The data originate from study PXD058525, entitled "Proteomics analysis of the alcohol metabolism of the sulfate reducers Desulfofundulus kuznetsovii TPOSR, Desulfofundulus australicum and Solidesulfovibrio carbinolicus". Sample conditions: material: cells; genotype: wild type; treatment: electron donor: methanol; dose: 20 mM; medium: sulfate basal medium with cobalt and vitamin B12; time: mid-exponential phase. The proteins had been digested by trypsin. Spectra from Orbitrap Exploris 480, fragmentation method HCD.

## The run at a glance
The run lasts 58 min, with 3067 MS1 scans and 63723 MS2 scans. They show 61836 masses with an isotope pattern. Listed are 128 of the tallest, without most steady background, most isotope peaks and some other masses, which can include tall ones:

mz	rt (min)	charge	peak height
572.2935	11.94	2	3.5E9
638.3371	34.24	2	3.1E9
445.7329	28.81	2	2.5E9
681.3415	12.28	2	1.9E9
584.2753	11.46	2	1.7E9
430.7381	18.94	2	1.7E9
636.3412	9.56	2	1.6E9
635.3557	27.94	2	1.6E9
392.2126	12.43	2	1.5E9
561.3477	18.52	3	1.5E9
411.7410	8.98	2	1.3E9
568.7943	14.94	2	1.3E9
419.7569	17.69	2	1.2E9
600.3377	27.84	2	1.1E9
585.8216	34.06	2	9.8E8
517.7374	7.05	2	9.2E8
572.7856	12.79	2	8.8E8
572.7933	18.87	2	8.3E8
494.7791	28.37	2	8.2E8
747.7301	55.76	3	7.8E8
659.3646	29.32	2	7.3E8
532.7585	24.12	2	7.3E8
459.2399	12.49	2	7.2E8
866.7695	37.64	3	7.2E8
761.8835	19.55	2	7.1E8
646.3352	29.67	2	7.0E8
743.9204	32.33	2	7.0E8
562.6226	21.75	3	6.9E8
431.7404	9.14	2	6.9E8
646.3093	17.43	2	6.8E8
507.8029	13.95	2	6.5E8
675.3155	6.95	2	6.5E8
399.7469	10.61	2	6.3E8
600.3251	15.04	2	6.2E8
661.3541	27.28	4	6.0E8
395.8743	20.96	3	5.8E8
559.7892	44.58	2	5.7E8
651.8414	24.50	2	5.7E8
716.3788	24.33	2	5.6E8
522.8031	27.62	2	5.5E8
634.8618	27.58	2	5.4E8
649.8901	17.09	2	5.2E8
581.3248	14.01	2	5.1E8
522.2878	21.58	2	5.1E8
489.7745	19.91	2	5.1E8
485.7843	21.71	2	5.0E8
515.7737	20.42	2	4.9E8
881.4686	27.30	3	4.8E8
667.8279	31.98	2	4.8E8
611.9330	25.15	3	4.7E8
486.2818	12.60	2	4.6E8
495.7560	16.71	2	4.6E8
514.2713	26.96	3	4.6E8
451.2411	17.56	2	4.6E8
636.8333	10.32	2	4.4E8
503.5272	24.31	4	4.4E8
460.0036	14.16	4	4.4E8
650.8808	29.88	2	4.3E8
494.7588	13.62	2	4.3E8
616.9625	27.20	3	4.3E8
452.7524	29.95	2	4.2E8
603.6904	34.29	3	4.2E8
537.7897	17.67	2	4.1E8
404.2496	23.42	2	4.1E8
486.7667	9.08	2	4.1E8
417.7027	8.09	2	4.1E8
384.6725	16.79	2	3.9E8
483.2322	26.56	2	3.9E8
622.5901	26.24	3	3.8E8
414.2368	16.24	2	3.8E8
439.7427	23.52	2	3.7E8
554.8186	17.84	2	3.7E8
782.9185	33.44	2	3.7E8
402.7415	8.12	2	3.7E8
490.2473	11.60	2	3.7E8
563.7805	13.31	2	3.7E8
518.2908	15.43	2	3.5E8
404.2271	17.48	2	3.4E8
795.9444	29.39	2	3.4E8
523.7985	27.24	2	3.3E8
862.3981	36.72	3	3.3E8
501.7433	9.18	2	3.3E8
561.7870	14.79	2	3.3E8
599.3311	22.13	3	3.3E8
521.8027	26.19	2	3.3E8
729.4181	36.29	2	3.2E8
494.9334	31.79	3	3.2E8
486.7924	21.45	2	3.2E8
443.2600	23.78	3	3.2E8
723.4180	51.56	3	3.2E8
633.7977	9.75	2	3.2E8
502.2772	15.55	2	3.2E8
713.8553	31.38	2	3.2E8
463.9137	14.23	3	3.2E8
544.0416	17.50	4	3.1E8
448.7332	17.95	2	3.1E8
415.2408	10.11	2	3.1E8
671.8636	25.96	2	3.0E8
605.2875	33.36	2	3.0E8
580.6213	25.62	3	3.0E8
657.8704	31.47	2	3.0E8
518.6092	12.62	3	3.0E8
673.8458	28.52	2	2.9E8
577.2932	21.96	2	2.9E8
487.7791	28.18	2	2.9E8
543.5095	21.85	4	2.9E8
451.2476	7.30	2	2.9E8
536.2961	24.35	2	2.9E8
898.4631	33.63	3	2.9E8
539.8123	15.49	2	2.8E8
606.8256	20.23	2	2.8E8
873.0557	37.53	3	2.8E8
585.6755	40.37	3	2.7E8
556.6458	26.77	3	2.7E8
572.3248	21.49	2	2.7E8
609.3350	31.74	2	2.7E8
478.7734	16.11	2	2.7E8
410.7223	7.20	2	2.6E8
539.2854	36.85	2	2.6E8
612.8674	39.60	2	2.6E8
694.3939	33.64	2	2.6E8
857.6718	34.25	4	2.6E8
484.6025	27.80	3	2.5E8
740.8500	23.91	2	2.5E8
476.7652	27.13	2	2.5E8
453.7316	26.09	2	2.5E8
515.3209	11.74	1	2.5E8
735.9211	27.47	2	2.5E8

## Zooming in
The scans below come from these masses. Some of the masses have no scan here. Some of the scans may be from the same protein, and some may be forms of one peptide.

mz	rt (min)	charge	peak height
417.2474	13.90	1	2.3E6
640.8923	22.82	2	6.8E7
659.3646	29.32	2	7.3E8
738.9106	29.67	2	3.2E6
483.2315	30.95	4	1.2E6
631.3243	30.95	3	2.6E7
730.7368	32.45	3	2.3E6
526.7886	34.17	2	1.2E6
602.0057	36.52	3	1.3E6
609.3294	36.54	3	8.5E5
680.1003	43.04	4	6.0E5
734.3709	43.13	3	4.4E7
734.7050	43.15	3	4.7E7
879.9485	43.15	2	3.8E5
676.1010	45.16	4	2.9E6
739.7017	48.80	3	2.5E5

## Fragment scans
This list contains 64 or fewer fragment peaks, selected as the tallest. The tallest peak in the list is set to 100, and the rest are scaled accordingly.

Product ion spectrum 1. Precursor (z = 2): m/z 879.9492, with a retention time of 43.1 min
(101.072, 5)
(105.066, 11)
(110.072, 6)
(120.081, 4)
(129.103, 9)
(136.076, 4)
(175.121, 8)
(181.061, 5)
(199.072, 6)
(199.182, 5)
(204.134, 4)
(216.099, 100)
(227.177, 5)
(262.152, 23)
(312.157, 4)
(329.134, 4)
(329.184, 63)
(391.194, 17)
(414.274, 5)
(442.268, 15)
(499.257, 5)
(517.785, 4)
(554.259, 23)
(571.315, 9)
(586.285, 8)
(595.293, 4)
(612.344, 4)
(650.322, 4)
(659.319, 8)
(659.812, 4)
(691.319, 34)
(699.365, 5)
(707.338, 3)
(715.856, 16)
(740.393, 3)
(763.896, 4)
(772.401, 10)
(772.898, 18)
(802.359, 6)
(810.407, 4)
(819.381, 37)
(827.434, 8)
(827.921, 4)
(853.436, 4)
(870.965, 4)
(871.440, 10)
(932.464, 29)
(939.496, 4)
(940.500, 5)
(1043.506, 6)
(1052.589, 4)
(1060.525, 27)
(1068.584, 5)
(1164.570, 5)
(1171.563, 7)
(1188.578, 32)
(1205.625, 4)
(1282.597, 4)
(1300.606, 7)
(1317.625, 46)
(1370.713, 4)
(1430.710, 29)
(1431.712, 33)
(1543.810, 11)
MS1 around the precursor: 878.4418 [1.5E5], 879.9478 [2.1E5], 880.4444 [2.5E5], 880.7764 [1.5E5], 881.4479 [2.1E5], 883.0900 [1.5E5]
Peptide: SQIIEQQIQHYESR
ID confidence: 0.99
Protein: ATP synthase subunit alpha (atpA, A0A4P6HP40, Solidesulfovibrio carbinolicus)
Assignments:
ion	m/z
y1	175.121
y2	262.152
y3	391.194
y4	554.259
y5	691.319
y6	819.381
y7	932.464
y8	1060.525
y9	1188.578
y10	1317.625
y10 2+	659.319
y11	1430.710
y11 2+	715.856
y12	1543.810
y12 2+	772.401
b2	216.099
b3	329.184
b4	442.268
b5	571.315
b6	699.365
b7	827.434
b8	940.500
b9	1068.584
b10	1205.625
y6-NH3	802.359
y8-NH3	1043.506
y9-NH3	1171.563
y9-NH3 2+	586.285
y10-NH3	1300.606
y10-H2O 2+	650.322
y11-NH3 2+	707.338
y12-NH3 2+	763.896
y13-NH3 2+	827.921
b2-NH3	199.072
b3-NH3	312.157
b7-NH3	810.407
a4	414.274
precursor-NH3 2+	871.440
int(II-CO)	199.182
int(II)	227.177
int(IEQQ)	499.257
imm. Q	101.072
imm. H	110.072
imm. Y	136.076
y12 2+ iso1	772.898
y11 iso1	1431.712

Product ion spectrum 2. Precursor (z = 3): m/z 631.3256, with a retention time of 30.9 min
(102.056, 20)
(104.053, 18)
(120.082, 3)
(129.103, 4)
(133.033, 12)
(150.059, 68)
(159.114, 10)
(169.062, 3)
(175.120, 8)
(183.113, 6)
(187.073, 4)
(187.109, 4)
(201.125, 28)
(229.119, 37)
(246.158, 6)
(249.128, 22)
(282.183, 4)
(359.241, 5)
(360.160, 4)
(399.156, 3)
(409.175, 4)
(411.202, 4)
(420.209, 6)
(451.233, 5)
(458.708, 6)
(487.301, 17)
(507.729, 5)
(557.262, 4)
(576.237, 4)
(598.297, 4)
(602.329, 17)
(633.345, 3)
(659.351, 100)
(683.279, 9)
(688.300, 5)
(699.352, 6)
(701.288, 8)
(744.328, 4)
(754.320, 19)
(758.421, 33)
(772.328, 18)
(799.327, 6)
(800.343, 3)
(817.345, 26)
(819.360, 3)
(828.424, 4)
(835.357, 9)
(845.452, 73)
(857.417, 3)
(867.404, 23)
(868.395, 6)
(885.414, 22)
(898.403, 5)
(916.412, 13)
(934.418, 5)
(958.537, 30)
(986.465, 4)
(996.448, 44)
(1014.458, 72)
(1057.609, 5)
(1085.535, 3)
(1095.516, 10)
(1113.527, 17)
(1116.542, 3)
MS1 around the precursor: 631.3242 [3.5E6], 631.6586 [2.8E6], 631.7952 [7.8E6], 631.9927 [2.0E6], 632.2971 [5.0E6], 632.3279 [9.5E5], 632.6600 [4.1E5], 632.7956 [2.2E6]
Peptide: VEMSETGTVLSVGDQIAR
ID confidence: 0.99
Protein: ATP synthase subunit alpha (atpA, A0A4P6HP40, Solidesulfovibrio carbinolicus)
Assignments:
ion	m/z
y1	175.120
y2	246.158
y3	359.241
y4	487.301
y5	602.329
y6	659.351
y7	758.421
y8	845.452
y9	958.537
y10	1057.609
y17 3+	598.297
b2	229.119
b3	360.160
b5	576.237
b8	835.357
b9	934.418
y8-NH3	828.424
b8-H2O	817.345
b9-H2O	916.412
a2	201.125
int(SV-CO)	159.114
int(SV)	187.109
imm. E	102.056
imm. M	104.053

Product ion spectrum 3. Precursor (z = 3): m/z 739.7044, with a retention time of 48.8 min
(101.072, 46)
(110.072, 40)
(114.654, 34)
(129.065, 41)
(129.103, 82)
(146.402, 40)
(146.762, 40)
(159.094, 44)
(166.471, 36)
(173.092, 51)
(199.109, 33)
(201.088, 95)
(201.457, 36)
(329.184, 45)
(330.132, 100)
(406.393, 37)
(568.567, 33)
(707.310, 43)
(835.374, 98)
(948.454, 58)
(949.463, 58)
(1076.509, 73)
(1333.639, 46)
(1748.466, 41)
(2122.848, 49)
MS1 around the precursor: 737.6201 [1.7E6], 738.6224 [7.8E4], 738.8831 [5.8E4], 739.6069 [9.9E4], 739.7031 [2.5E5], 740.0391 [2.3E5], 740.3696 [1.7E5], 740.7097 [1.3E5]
Peptide: AEEISQIIEQQIQH[Oxidation]YESR
ID confidence: 0.35
Runners-up: none of these - 0.65
Protein: ATP synthase subunit alpha (atpA, A0A4P6HP40, Solidesulfovibrio carbinolicus), if the peptide is right
Assignments:
ion	m/z
y5	707.310
y6	835.374
y7	948.454
y8	1076.509
y10	1333.639
b2	201.088
b3	330.132
a2	173.092
int(ISQ)	329.184
imm. Q	101.072
imm. H	110.072
y7 iso1	949.463

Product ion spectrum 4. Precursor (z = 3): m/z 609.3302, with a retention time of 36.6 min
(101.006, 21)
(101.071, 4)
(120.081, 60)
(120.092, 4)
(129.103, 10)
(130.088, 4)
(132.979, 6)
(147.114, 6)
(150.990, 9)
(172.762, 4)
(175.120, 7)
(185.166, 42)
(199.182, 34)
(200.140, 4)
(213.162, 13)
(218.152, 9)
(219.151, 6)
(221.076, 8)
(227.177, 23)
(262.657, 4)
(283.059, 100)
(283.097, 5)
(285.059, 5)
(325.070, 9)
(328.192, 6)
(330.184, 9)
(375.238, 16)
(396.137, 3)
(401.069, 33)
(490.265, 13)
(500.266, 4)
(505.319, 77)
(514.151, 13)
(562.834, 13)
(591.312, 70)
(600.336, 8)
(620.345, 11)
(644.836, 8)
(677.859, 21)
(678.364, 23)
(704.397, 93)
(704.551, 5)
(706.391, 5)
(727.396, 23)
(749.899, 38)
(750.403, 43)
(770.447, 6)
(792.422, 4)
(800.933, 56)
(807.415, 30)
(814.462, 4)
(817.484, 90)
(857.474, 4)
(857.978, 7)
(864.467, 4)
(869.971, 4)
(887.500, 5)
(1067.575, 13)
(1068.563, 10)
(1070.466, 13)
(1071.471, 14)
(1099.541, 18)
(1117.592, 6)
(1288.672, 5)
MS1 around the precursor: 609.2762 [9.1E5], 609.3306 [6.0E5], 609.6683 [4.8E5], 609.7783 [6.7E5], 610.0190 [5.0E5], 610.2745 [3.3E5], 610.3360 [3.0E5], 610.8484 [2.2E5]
Peptide: VIDPLGNPIDGLGPVEAK with a sodium ion in place of a proton (+21.982 Da); the site is not settled
ID confidence: 0.40
Runners-up: none of these - 0.60
Protein: ATP synthase subunit alpha (atpA, A0A4P6HP40, Solidesulfovibrio carbinolicus), if the peptide is right
Assignments:
ion	m/z
y1	147.114
y2	218.152
y6	600.336
y8	770.447
y11	1117.592
y13	1288.672
y13 2+	644.836
y15 2+	749.899
y16 2+	807.415
b2	213.162
b3	328.192
y1-H2O	129.103
y1-NH3	130.088
y2-H2O	200.140
a2	185.166
y15 2+ iso1	750.403

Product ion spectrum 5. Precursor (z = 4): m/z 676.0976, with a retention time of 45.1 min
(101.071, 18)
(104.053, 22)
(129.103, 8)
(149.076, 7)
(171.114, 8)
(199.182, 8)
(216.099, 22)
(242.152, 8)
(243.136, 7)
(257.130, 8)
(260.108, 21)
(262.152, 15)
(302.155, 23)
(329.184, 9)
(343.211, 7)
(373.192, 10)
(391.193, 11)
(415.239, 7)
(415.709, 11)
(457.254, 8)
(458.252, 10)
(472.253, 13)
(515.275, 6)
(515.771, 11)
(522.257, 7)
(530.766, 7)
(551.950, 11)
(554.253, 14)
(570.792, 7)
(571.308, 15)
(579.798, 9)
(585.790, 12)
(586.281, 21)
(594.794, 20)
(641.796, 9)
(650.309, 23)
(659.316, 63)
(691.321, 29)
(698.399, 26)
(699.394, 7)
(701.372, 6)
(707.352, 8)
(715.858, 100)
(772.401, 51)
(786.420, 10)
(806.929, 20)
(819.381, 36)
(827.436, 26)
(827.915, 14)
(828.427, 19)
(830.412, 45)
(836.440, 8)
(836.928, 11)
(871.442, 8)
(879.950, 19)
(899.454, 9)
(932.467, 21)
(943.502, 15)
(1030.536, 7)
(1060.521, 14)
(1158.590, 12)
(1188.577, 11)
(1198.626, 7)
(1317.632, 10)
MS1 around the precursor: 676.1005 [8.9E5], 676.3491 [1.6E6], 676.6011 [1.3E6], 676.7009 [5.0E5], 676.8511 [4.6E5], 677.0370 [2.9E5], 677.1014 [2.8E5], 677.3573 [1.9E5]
Relative to scan 1, this peptide measures about 942.48 Da heavier. Recurring here: scan 1's y6, y7, y8, y9, y10, y10 2+, y11 2+ and y12 2+. Shifted by that mass: scan 1's b2 to 1158.590 (b10 here).
Peptide: MQIKAEEISQIIEQQIQHYESR
ID confidence: 0.99
Protein: ATP synthase subunit alpha (atpA, A0A4P6HP40, Solidesulfovibrio carbinolicus)
Assignments:
ion	m/z
y2	262.152
y3	391.193
y4	554.253
y5	691.321
y6	819.381
y7	932.467
y8	1060.521
y8 2+	530.766
y9	1188.577
y9 2+	594.794
y10	1317.632
y10 2+	659.316
y11 2+	715.858
y12 2+	772.401
y12 3+	515.275
y13 2+	836.440
y14 2+	879.950
b2	260.108
b3	373.192
b6	701.372
b7	830.412
b7 2+	415.709
b8	943.502
b8 2+	472.253
b9	1030.536
b9 2+	515.771
b10	1158.590
b10 2+	579.798
y8-NH3 2+	522.257
y9-H2O 2+	585.790
y9-NH3 2+	586.281
y10-H2O 2+	650.309
y11-NH3 2+	707.352
y13-H2O 2+	827.436
y13-NH3 2+	827.915
y14-NH3 2+	871.442
b10-H2O 2+	570.792
int(SQ)	216.099
int(QI)	242.152
int(EI)	243.136
int(KAE)	329.184
imm. Q	101.071
imm. M	104.053

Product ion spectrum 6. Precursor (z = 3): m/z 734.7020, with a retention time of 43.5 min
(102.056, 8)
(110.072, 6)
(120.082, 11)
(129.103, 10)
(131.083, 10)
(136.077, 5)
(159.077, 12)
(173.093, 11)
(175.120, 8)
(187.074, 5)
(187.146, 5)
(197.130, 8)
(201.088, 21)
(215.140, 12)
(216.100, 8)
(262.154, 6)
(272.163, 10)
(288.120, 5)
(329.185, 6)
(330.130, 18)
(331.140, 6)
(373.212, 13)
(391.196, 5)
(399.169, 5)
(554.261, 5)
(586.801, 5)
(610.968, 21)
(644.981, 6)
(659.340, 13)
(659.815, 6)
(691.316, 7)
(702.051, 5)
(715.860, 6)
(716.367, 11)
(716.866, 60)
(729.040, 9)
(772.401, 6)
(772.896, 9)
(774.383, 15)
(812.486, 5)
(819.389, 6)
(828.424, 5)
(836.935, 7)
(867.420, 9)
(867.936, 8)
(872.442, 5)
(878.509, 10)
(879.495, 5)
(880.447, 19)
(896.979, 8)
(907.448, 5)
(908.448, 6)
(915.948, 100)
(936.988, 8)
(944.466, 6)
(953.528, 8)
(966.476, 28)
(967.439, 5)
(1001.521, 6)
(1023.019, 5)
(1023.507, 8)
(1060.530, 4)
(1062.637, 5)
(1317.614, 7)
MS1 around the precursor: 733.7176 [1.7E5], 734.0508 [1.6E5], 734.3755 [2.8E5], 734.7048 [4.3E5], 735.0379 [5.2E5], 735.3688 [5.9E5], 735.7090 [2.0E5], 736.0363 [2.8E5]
Relative to scan 1, this peptide measures about 443.20 Da heavier. Shared peaks include scan 1's y3, y4, y5, y6, y8, y10, y11 2+ and y12 2+.
Peptide: AEEISQ[Deamidated]IIEQQIQHYESR
ID confidence: 0.90
Runners-up: AEEISQIIEQ[Deamidated]QIQHYESR - 0.05
These differ only in where the modification sits.
Protein: ATP synthase subunit alpha (atpA, A0A4P6HP40, Solidesulfovibrio carbinolicus)
Assignments for the first candidate:
ion	m/z
y1	175.120
y2	262.154
y3	391.196
y4	554.261
y5	691.316
y6	819.389
y8	1060.530
y10	1317.614
y11 2+	715.860
y12 2+	772.401
y13 2+	836.935
y14 2+	880.447
y15 2+	936.988
y16 2+	1001.521
b2	201.088
b3	330.130
y13-NH3 2+	828.424
a2	173.093
imm. E	102.056
imm. H	110.072
imm. Y	136.077
y12 2+ iso1	772.896

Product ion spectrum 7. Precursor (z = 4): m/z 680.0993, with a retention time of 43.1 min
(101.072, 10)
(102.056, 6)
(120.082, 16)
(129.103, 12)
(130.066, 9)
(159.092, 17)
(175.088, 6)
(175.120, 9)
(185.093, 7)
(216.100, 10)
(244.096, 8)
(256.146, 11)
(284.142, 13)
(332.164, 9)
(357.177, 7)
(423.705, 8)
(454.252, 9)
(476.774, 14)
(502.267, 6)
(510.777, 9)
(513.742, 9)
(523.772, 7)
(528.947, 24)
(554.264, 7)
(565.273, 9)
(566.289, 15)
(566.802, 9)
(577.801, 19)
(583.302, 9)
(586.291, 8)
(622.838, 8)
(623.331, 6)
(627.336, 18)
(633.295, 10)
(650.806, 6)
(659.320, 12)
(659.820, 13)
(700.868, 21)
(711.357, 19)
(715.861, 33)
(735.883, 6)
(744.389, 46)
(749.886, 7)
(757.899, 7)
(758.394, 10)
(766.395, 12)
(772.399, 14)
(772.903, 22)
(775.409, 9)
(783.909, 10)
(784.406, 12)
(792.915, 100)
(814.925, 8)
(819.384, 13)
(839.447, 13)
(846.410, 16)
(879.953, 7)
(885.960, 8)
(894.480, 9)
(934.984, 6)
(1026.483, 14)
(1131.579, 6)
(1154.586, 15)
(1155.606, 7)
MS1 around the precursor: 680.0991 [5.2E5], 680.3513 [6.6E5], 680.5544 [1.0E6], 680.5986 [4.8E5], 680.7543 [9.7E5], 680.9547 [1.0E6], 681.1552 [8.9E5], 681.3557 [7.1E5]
Compared with scan 5, this peptide measures about 16.01 Da heavier. The peaks in common include that scan's y4, y6, y10 2+, y11 2+, y12 2+ and y14 2+. Moved by the same mass, divided by the ion's charge: scan 5's b7 to 846.410, b7 2+ to 423.705, b9 2+ to 523.772.
Peptide: M[Oxidation]QIKAEEISQIIEQQIQHYESR
ID confidence: 0.90
Protein: ATP synthase subunit alpha (atpA, A0A4P6HP40, Solidesulfovibrio carbinolicus)
Assignments:
ion	m/z
y1	175.120
y4	554.264
y6	819.384
y10 2+	659.320
y11 2+	715.861
y12 2+	772.399
y14 2+	879.953
b7	846.410
b7 2+	423.705
b9 2+	523.772
b12 2+	700.868
y9-NH3 2+	586.291
y10-NH3 2+	650.806
b19-NH3 2+	1155.606
imm. Q	101.072
imm. E	102.056
y10 2+ iso1	659.820
y12 2+ iso1	772.903

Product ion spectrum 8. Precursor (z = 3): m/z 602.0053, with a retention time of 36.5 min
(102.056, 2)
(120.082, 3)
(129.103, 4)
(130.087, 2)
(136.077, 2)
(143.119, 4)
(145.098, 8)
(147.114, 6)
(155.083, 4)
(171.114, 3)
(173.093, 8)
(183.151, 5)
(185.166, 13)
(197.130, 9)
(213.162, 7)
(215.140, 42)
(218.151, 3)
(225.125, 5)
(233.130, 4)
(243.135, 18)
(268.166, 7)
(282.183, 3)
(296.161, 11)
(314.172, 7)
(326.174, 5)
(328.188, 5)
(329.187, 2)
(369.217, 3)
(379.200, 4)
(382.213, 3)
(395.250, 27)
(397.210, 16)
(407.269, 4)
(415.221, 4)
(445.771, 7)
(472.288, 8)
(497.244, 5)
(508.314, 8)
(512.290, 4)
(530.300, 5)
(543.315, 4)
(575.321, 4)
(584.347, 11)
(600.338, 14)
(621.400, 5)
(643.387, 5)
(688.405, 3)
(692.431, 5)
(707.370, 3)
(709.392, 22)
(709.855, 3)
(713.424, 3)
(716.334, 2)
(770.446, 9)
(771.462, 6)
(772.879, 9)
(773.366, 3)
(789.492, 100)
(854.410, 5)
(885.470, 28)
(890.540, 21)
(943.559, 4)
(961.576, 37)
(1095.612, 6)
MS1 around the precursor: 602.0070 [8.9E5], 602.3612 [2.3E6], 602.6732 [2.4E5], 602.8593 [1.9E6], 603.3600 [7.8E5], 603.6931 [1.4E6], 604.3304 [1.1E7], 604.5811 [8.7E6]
Peptide: VIDPLGNPIDGLGPVEAK
ID confidence: 0.99
Protein: ATP synthase subunit alpha (atpA, A0A4P6HP40, Solidesulfovibrio carbinolicus)
Assignments:
ion	m/z
y1	147.114
y2	218.151
y5	543.315
y6	600.338
y7	713.424
y8	770.446
y9	885.470
y11	1095.612
b2	213.162
b3	328.188
b7	709.392
y1-H2O	129.103
y1-NH3	130.087
y3-H2O	329.187
a2	185.166
int(PLG)	268.166
int(IDP)	326.174
int(PLGN)	382.213
int(PVEA)	397.210
imm. E	102.056
Probably co-isolated: ELATPALTFLK, charge 2, m/z 602.36; its peaks: b2 243.135, b3 314.172, y3 407.269, b4 415.221, y4 508.314, y5 621.400, y7 789.492, y8 890.540, y9 961.576

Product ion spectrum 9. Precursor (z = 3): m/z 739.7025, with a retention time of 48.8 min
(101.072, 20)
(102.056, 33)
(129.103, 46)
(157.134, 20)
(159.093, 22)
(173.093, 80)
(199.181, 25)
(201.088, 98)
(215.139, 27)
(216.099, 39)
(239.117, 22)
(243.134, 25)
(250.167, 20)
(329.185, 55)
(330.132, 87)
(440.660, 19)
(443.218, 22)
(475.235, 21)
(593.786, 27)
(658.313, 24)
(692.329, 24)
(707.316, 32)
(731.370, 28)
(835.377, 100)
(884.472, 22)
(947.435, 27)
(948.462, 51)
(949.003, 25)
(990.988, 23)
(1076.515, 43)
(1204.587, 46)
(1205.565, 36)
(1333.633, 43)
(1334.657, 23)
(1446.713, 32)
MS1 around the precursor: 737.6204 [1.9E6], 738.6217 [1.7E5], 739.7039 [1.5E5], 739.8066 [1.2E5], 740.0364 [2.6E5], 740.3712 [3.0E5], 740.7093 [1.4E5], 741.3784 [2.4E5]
Peptide: AEEISQIIEQQIQH[Oxidation]YESR
ID confidence: 0.70
Runners-up: none of these - 0.30
Protein: ATP synthase subunit alpha (atpA, A0A4P6HP40, Solidesulfovibrio carbinolicus), if the peptide is right
Assignments:
ion	m/z
y5	707.316
y6	835.377
y7	948.462
y8	1076.515
y9	1204.587
y10	1333.633
y11	1446.713
b2	201.088
b3	330.132
b4	443.218
b6	658.313
b8	884.472
y9-H2O 2+	593.786
a2	173.093
int(EI-CO)	215.139
int(SQ)	216.099
int(EI)	243.134
int(ISQ)	329.185
imm. Q	101.072
imm. E	102.056

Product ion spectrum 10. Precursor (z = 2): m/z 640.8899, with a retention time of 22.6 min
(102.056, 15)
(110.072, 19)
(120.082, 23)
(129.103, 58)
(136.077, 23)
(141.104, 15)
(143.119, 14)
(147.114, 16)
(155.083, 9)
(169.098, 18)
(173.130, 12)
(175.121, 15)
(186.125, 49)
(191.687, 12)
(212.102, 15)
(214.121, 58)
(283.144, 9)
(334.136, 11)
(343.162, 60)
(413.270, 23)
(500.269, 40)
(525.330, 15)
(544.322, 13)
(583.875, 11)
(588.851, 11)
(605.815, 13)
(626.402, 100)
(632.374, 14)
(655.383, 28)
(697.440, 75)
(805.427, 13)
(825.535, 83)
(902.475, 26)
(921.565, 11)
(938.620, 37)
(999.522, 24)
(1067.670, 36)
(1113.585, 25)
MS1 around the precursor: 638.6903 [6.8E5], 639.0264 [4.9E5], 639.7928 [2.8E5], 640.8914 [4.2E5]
Peptide: NVEIKAPGIIAR
ID confidence: 0.99
Protein: ATP synthase subunit alpha (atpA, A0A4P6HP40, Solidesulfovibrio carbinolicus)
Assignments:
ion	m/z
y1	175.121
y6	626.402
y7	697.440
y8	825.535
y8 2+	413.270
y9	938.620
y10	1067.670
y11 2+	583.875
b2	214.121
b3	343.162
b6	655.383
y10-H2O 2+	525.330
a2	186.125
precursor-NH3 2+	632.374
int(AP-CO)	141.104
int(PG)	155.083
int(AP)	169.098
imm. E	102.056

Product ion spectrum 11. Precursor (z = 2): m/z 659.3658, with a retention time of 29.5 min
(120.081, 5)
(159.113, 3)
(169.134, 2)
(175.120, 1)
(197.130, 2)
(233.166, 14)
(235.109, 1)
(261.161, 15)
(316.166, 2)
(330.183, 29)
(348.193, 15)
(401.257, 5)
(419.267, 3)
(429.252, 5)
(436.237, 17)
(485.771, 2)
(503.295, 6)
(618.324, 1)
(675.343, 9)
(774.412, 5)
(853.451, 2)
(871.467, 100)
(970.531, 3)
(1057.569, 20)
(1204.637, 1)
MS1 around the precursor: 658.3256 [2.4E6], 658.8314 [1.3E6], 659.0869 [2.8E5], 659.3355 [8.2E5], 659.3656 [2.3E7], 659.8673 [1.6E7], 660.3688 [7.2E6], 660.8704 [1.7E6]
Peptide: IFSVPVGDAVTGR
ID confidence: 0.99
Protein: ATP synthase subunit alpha (atpA, A0A4P6HP40, Solidesulfovibrio carbinolicus)
Assignments:
ion	m/z
y1	175.120
y5	503.295
y6	618.324
y7	675.343
y8	774.412
y9	871.467
y9 2+	436.237
y10	970.531
y10 2+	485.771
y11	1057.569
y12	1204.637
b2	261.161
b3	348.193
y3-NH3	316.166
y9-H2O	853.451
b3-H2O	330.183
b4-H2O	429.252
a2	233.166
int(VP-CO)	169.134
int(VP)	197.130
int(FS)	235.109
imm. F	120.081

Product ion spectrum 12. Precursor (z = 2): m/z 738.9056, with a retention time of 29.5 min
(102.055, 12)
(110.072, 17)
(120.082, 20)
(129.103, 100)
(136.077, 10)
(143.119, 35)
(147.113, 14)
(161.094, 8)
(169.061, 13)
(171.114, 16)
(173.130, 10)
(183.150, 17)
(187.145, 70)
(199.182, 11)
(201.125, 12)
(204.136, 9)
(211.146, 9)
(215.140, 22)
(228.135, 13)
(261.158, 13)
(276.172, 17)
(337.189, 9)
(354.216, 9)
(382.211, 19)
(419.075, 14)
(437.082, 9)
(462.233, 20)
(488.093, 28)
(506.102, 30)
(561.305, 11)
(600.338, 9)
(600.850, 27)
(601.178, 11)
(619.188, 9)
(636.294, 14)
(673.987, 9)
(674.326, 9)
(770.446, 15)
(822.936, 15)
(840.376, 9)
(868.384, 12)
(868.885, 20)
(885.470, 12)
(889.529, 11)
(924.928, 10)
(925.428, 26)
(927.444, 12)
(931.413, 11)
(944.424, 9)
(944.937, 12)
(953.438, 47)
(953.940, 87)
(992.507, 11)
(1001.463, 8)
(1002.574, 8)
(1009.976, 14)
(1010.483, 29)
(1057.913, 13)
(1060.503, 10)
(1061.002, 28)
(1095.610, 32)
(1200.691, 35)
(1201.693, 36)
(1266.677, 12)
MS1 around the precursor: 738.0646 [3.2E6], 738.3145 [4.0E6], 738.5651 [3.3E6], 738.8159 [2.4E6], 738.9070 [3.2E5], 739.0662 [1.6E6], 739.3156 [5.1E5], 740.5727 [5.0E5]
Against scan 8, the neutral mass is about 327.20 Da lighter. The peaks in common include that scan's y1, y6, y8, y9 and y11.
Peptide: PLGNPIDGLGPVEAK
ID confidence: 0.80
Runners-up: none of these - 0.20
Protein: ATP synthase subunit alpha (atpA, A0A4P6HP40, Solidesulfovibrio carbinolicus), if the peptide is right
Assignments:
ion	m/z
y1	147.113
y6	600.338
y8	770.446
y9	885.470
y11	1095.610
y13	1266.677
b2	211.146
b4	382.211
y1-H2O	129.103
y2-NH3	201.125
b5-NH3	462.233
a2	183.150
a4	354.216
imm. E	102.055

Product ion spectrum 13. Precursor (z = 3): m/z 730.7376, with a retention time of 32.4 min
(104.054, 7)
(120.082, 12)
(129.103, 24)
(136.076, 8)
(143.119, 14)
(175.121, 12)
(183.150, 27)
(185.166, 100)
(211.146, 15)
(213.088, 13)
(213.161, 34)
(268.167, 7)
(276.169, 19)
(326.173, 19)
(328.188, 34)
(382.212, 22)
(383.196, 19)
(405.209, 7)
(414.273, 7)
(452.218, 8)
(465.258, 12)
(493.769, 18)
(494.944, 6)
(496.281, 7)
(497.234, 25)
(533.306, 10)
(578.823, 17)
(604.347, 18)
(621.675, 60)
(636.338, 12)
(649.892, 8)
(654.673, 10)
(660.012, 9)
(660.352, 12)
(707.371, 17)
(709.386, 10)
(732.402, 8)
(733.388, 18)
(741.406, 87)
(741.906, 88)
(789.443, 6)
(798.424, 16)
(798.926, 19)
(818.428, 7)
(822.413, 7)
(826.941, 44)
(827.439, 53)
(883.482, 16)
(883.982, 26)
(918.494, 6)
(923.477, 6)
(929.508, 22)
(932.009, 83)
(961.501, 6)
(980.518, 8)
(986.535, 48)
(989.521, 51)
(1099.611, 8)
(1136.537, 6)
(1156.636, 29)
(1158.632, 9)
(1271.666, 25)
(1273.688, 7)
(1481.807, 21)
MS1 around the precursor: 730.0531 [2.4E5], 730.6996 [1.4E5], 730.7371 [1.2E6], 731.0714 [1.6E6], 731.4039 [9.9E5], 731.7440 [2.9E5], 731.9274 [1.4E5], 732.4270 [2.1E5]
Relative to scan 8, the neutral mass is about 386.20 Da heavier. Shared peaks include that scan's b2, b3 and b7. Shifted by that mass: scan 8's y1 to 533.306 (y4 here), y2 to 604.347 (y5 here), y5 to 929.508 (y8 here), y6 to 986.535 (y9 here), y7 to 1099.611 (y10 here).
Peptide: VIDPLGNPIDGLGPVEAKETR
ID confidence: 0.99
Protein: ATP synthase subunit alpha (atpA, A0A4P6HP40, Solidesulfovibrio carbinolicus)
Assignments:
ion	m/z
y1	175.121
y2	276.169
y3	405.209
y4	533.306
y5	604.347
y6	733.388
y8	929.508
y8 2+	465.258
y9	986.535
y9 2+	493.769
y10	1099.611
y11	1156.636
y11 2+	578.823
y12	1271.666
y12 2+	636.338
y14	1481.807
y14 2+	741.406
y15 2+	798.424
y16 2+	826.941
y17 2+	883.482
y18 2+	932.009
y18 3+	621.675
y19 2+	989.521
y19 3+	660.012
b2	213.161
b3	328.188
b7	709.386
y14-H2O 2+	732.402
y16-NH3 2+	818.428
y19-H2O 2+	980.518
a2	185.166
int(PL-CO)	183.150
int(PL)	211.146
int(DP)	213.088
int(PLG)	268.167
int(IDP)	326.173
int(PLGN)	382.212
int(DPLG)	383.196
int(PIDGL)	496.281
y19 3+ iso1	660.352
y14 2+ iso1	741.906
y15 2+ iso1	798.926
y16 2+ iso1	827.439
y17 2+ iso1	883.982

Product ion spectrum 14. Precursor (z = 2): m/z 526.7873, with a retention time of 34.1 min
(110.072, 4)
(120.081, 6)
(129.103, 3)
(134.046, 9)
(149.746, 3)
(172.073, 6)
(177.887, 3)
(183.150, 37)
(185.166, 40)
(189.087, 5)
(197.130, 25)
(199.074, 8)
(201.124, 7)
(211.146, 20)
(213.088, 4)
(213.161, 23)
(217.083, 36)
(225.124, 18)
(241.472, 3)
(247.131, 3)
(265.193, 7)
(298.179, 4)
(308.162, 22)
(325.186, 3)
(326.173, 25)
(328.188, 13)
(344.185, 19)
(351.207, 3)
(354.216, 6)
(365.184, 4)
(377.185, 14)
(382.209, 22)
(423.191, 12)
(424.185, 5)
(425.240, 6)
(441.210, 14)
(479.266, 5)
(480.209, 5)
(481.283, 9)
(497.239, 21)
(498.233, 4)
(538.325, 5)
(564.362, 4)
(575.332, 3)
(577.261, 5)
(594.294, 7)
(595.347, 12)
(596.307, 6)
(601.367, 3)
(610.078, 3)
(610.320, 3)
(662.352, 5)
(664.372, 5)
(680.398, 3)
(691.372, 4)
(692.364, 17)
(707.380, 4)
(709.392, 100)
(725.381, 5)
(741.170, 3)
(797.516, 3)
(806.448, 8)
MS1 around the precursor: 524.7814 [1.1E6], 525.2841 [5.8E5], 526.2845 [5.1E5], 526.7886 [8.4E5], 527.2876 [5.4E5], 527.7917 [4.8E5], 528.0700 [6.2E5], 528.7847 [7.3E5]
Against scan 8, the neutral mass is about 751.43 Da lighter. Recurring here: scan 8's b2, b3 and b7. Moved by the same mass: scan 8's y11 to 344.185 (y3 here).
Peptide: VIDPLGNPID
ID confidence: 0.99
Protein: ATP synthase subunit alpha (atpA, A0A4P6HP40, Solidesulfovibrio carbinolicus)
Assignments:
ion	m/z
y1	134.046
y2	247.131
y3	344.185
y7	725.381
b2	213.161
b3	328.188
b4	425.240
b5	538.325
b6	595.347
b7	709.392
b8	806.448
y3-H2O	326.173
y5-H2O	497.239
y6-H2O	610.320
y7-H2O	707.380
b7-H2O	691.372
b7-NH3	692.364
a2	185.166
int(GN)	172.073
int(PL-CO)	183.150
int(PL)	211.146
int(DP)	213.088
int(NPI)	325.186
int(PLGN)	382.209
int(PLGNP)	479.266

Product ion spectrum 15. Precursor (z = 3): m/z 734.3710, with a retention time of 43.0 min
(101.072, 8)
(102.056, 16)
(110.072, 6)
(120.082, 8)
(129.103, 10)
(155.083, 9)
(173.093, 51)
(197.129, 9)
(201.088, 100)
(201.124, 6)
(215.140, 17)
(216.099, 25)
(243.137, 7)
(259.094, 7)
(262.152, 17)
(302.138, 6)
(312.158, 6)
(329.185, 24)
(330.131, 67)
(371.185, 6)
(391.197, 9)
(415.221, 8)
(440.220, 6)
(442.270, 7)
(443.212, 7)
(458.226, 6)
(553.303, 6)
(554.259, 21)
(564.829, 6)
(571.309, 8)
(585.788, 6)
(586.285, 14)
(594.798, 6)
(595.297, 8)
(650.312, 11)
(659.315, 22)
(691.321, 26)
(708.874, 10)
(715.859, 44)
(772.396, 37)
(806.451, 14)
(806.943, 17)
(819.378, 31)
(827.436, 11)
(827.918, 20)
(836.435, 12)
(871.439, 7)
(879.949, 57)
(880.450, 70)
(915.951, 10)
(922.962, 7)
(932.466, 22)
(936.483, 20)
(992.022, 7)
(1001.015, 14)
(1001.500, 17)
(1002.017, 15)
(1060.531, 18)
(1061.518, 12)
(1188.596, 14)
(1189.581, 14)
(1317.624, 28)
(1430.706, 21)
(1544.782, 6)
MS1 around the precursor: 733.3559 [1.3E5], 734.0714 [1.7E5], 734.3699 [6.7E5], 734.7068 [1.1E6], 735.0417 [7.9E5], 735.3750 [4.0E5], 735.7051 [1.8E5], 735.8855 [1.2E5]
Relative to scan 6, this peptide measures about 0.99 Da lighter. Recurring here: scan 6's y3, y4, y5, y6, y8, y10, y11 2+ and y12 2+. Moved by the same mass, divided by the ion's charge: scan 6's y13 2+ to 836.435, y14 2+ to 879.949, y15 2+ to 936.483, y16 2+ to 1001.015.
Peptide: AEEISQIIEQQIQHYESR
ID confidence: 0.99
Protein: ATP synthase subunit alpha (atpA, A0A4P6HP40, Solidesulfovibrio carbinolicus)
Assignments:
ion	m/z
y2	262.152
y3	391.197
y4	554.259
y5	691.321
y6	819.378
y7	932.466
y8	1060.531
y9	1188.596
y9 2+	594.798
y10	1317.624
y10 2+	659.315
y11	1430.706
y11 2+	715.859
y12 2+	772.396
y13 2+	836.435
y14 2+	879.949
y15 2+	936.483
y16 2+	1001.015
b2	201.088
b3	330.131
b4	443.212
y7-NH3 2+	458.226
y9-H2O 2+	585.788
y9-NH3 2+	586.285
y10-H2O 2+	650.312
y13-H2O 2+	827.436
y13-NH3 2+	827.918
y14-NH3 2+	871.439
a2	173.093
a3	302.138
a4	415.221
int(IS)	201.124
int(EI-CO)	215.140
int(SQ)	216.099
int(EI)	243.137
int(EE)	259.094
int(ISQ)	329.185
int(ISQI)	442.270
imm. Q	101.072
imm. E	102.056
imm. H	110.072
y9 2+ iso1	595.297
y14 2+ iso1	880.450

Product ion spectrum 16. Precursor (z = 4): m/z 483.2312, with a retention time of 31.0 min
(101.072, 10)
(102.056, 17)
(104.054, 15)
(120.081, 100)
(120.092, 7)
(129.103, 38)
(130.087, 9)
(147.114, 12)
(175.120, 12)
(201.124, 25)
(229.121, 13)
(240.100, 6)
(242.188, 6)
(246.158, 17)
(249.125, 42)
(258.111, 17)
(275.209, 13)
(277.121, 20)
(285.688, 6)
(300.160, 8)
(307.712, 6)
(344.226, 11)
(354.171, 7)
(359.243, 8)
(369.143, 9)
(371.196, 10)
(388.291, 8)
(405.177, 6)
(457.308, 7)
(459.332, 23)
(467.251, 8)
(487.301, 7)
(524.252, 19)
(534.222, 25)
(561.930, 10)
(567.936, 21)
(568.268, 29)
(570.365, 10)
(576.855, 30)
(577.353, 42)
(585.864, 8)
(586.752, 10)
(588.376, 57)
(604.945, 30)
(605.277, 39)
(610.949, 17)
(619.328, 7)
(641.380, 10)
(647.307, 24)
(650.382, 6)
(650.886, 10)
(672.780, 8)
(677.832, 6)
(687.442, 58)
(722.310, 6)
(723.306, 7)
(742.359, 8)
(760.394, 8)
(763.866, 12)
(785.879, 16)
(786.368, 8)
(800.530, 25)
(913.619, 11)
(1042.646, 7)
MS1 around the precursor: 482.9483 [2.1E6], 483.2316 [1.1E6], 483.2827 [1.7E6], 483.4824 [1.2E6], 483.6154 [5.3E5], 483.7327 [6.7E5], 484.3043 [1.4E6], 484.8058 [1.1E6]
Peptide: VEMSETGTVLSVGDQIAR with a calcium ion in place of two protons (+37.947 Da) (unlocalised)
ID confidence: 0.40
Runners-up: none of these - 0.60
Protein: ATP synthase subunit alpha (atpA, A0A4P6HP40, Solidesulfovibrio carbinolicus), if the peptide is right
Assignments:
ion	m/z
y1	175.120
y2	246.158
y3	359.243
y4	487.301
y13 2+	677.832
y14 2+	742.359
y15 2+	785.879
b2	229.121
a2	201.124
imm. Q	101.072
imm. E	102.056
imm. M	104.054

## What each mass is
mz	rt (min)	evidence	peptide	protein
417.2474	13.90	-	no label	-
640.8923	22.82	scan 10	NVEIKAPGIIAR	atpA
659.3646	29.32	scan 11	IFSVPVGDAVTGR	atpA
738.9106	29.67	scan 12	PLGNPIDGLGPVEAK (uncertain)	atpA, if the peptide is right
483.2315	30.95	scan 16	VEMSETGTVLSVGDQIAR plus a calcium ion in place of two protons (+37.947 Da), site not determined (only a guess)	atpA, if the peptide is right
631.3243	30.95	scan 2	VEMSETGTVLSVGDQIAR	atpA
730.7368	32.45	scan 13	VIDPLGNPIDGLGPVEAKETR	atpA
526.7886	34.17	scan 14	VIDPLGNPID	atpA
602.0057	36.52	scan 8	VIDPLGNPIDGLGPVEAK	atpA
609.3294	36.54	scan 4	VIDPLGNPIDGLGPVEAK plus a sodium ion in place of a proton (+21.982 Da), site not determined (only a guess)	atpA, if the peptide is right
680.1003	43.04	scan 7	M[Oxidation]QIKAEEISQIIEQQIQHYESR	atpA
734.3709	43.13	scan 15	AEEISQIIEQQIQHYESR	atpA
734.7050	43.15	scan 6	AEEISQ[Deamidated]IIEQQIQHYESR (site uncertain)	atpA
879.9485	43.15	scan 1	SQIIEQQIQHYESR	atpA
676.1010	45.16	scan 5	MQIKAEEISQIIEQQIQHYESR	atpA
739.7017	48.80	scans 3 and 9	AEEISQIIEQQIQH[Oxidation]YESR (uncertain)	atpA, if the peptide is right

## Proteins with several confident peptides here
- Scans 1, 2, 5, 6, 7, 8, 10, 11, 13, 14 and 15: 9 peptides of ATP synthase subunit alpha (atpA, A0A4P6HP40, Solidesulfovibrio carbinolicus). These scans cover residues 1-40 and 94-139 of its 502 residues. Scans 3, 4, 9, 12 and 16 may belong here too.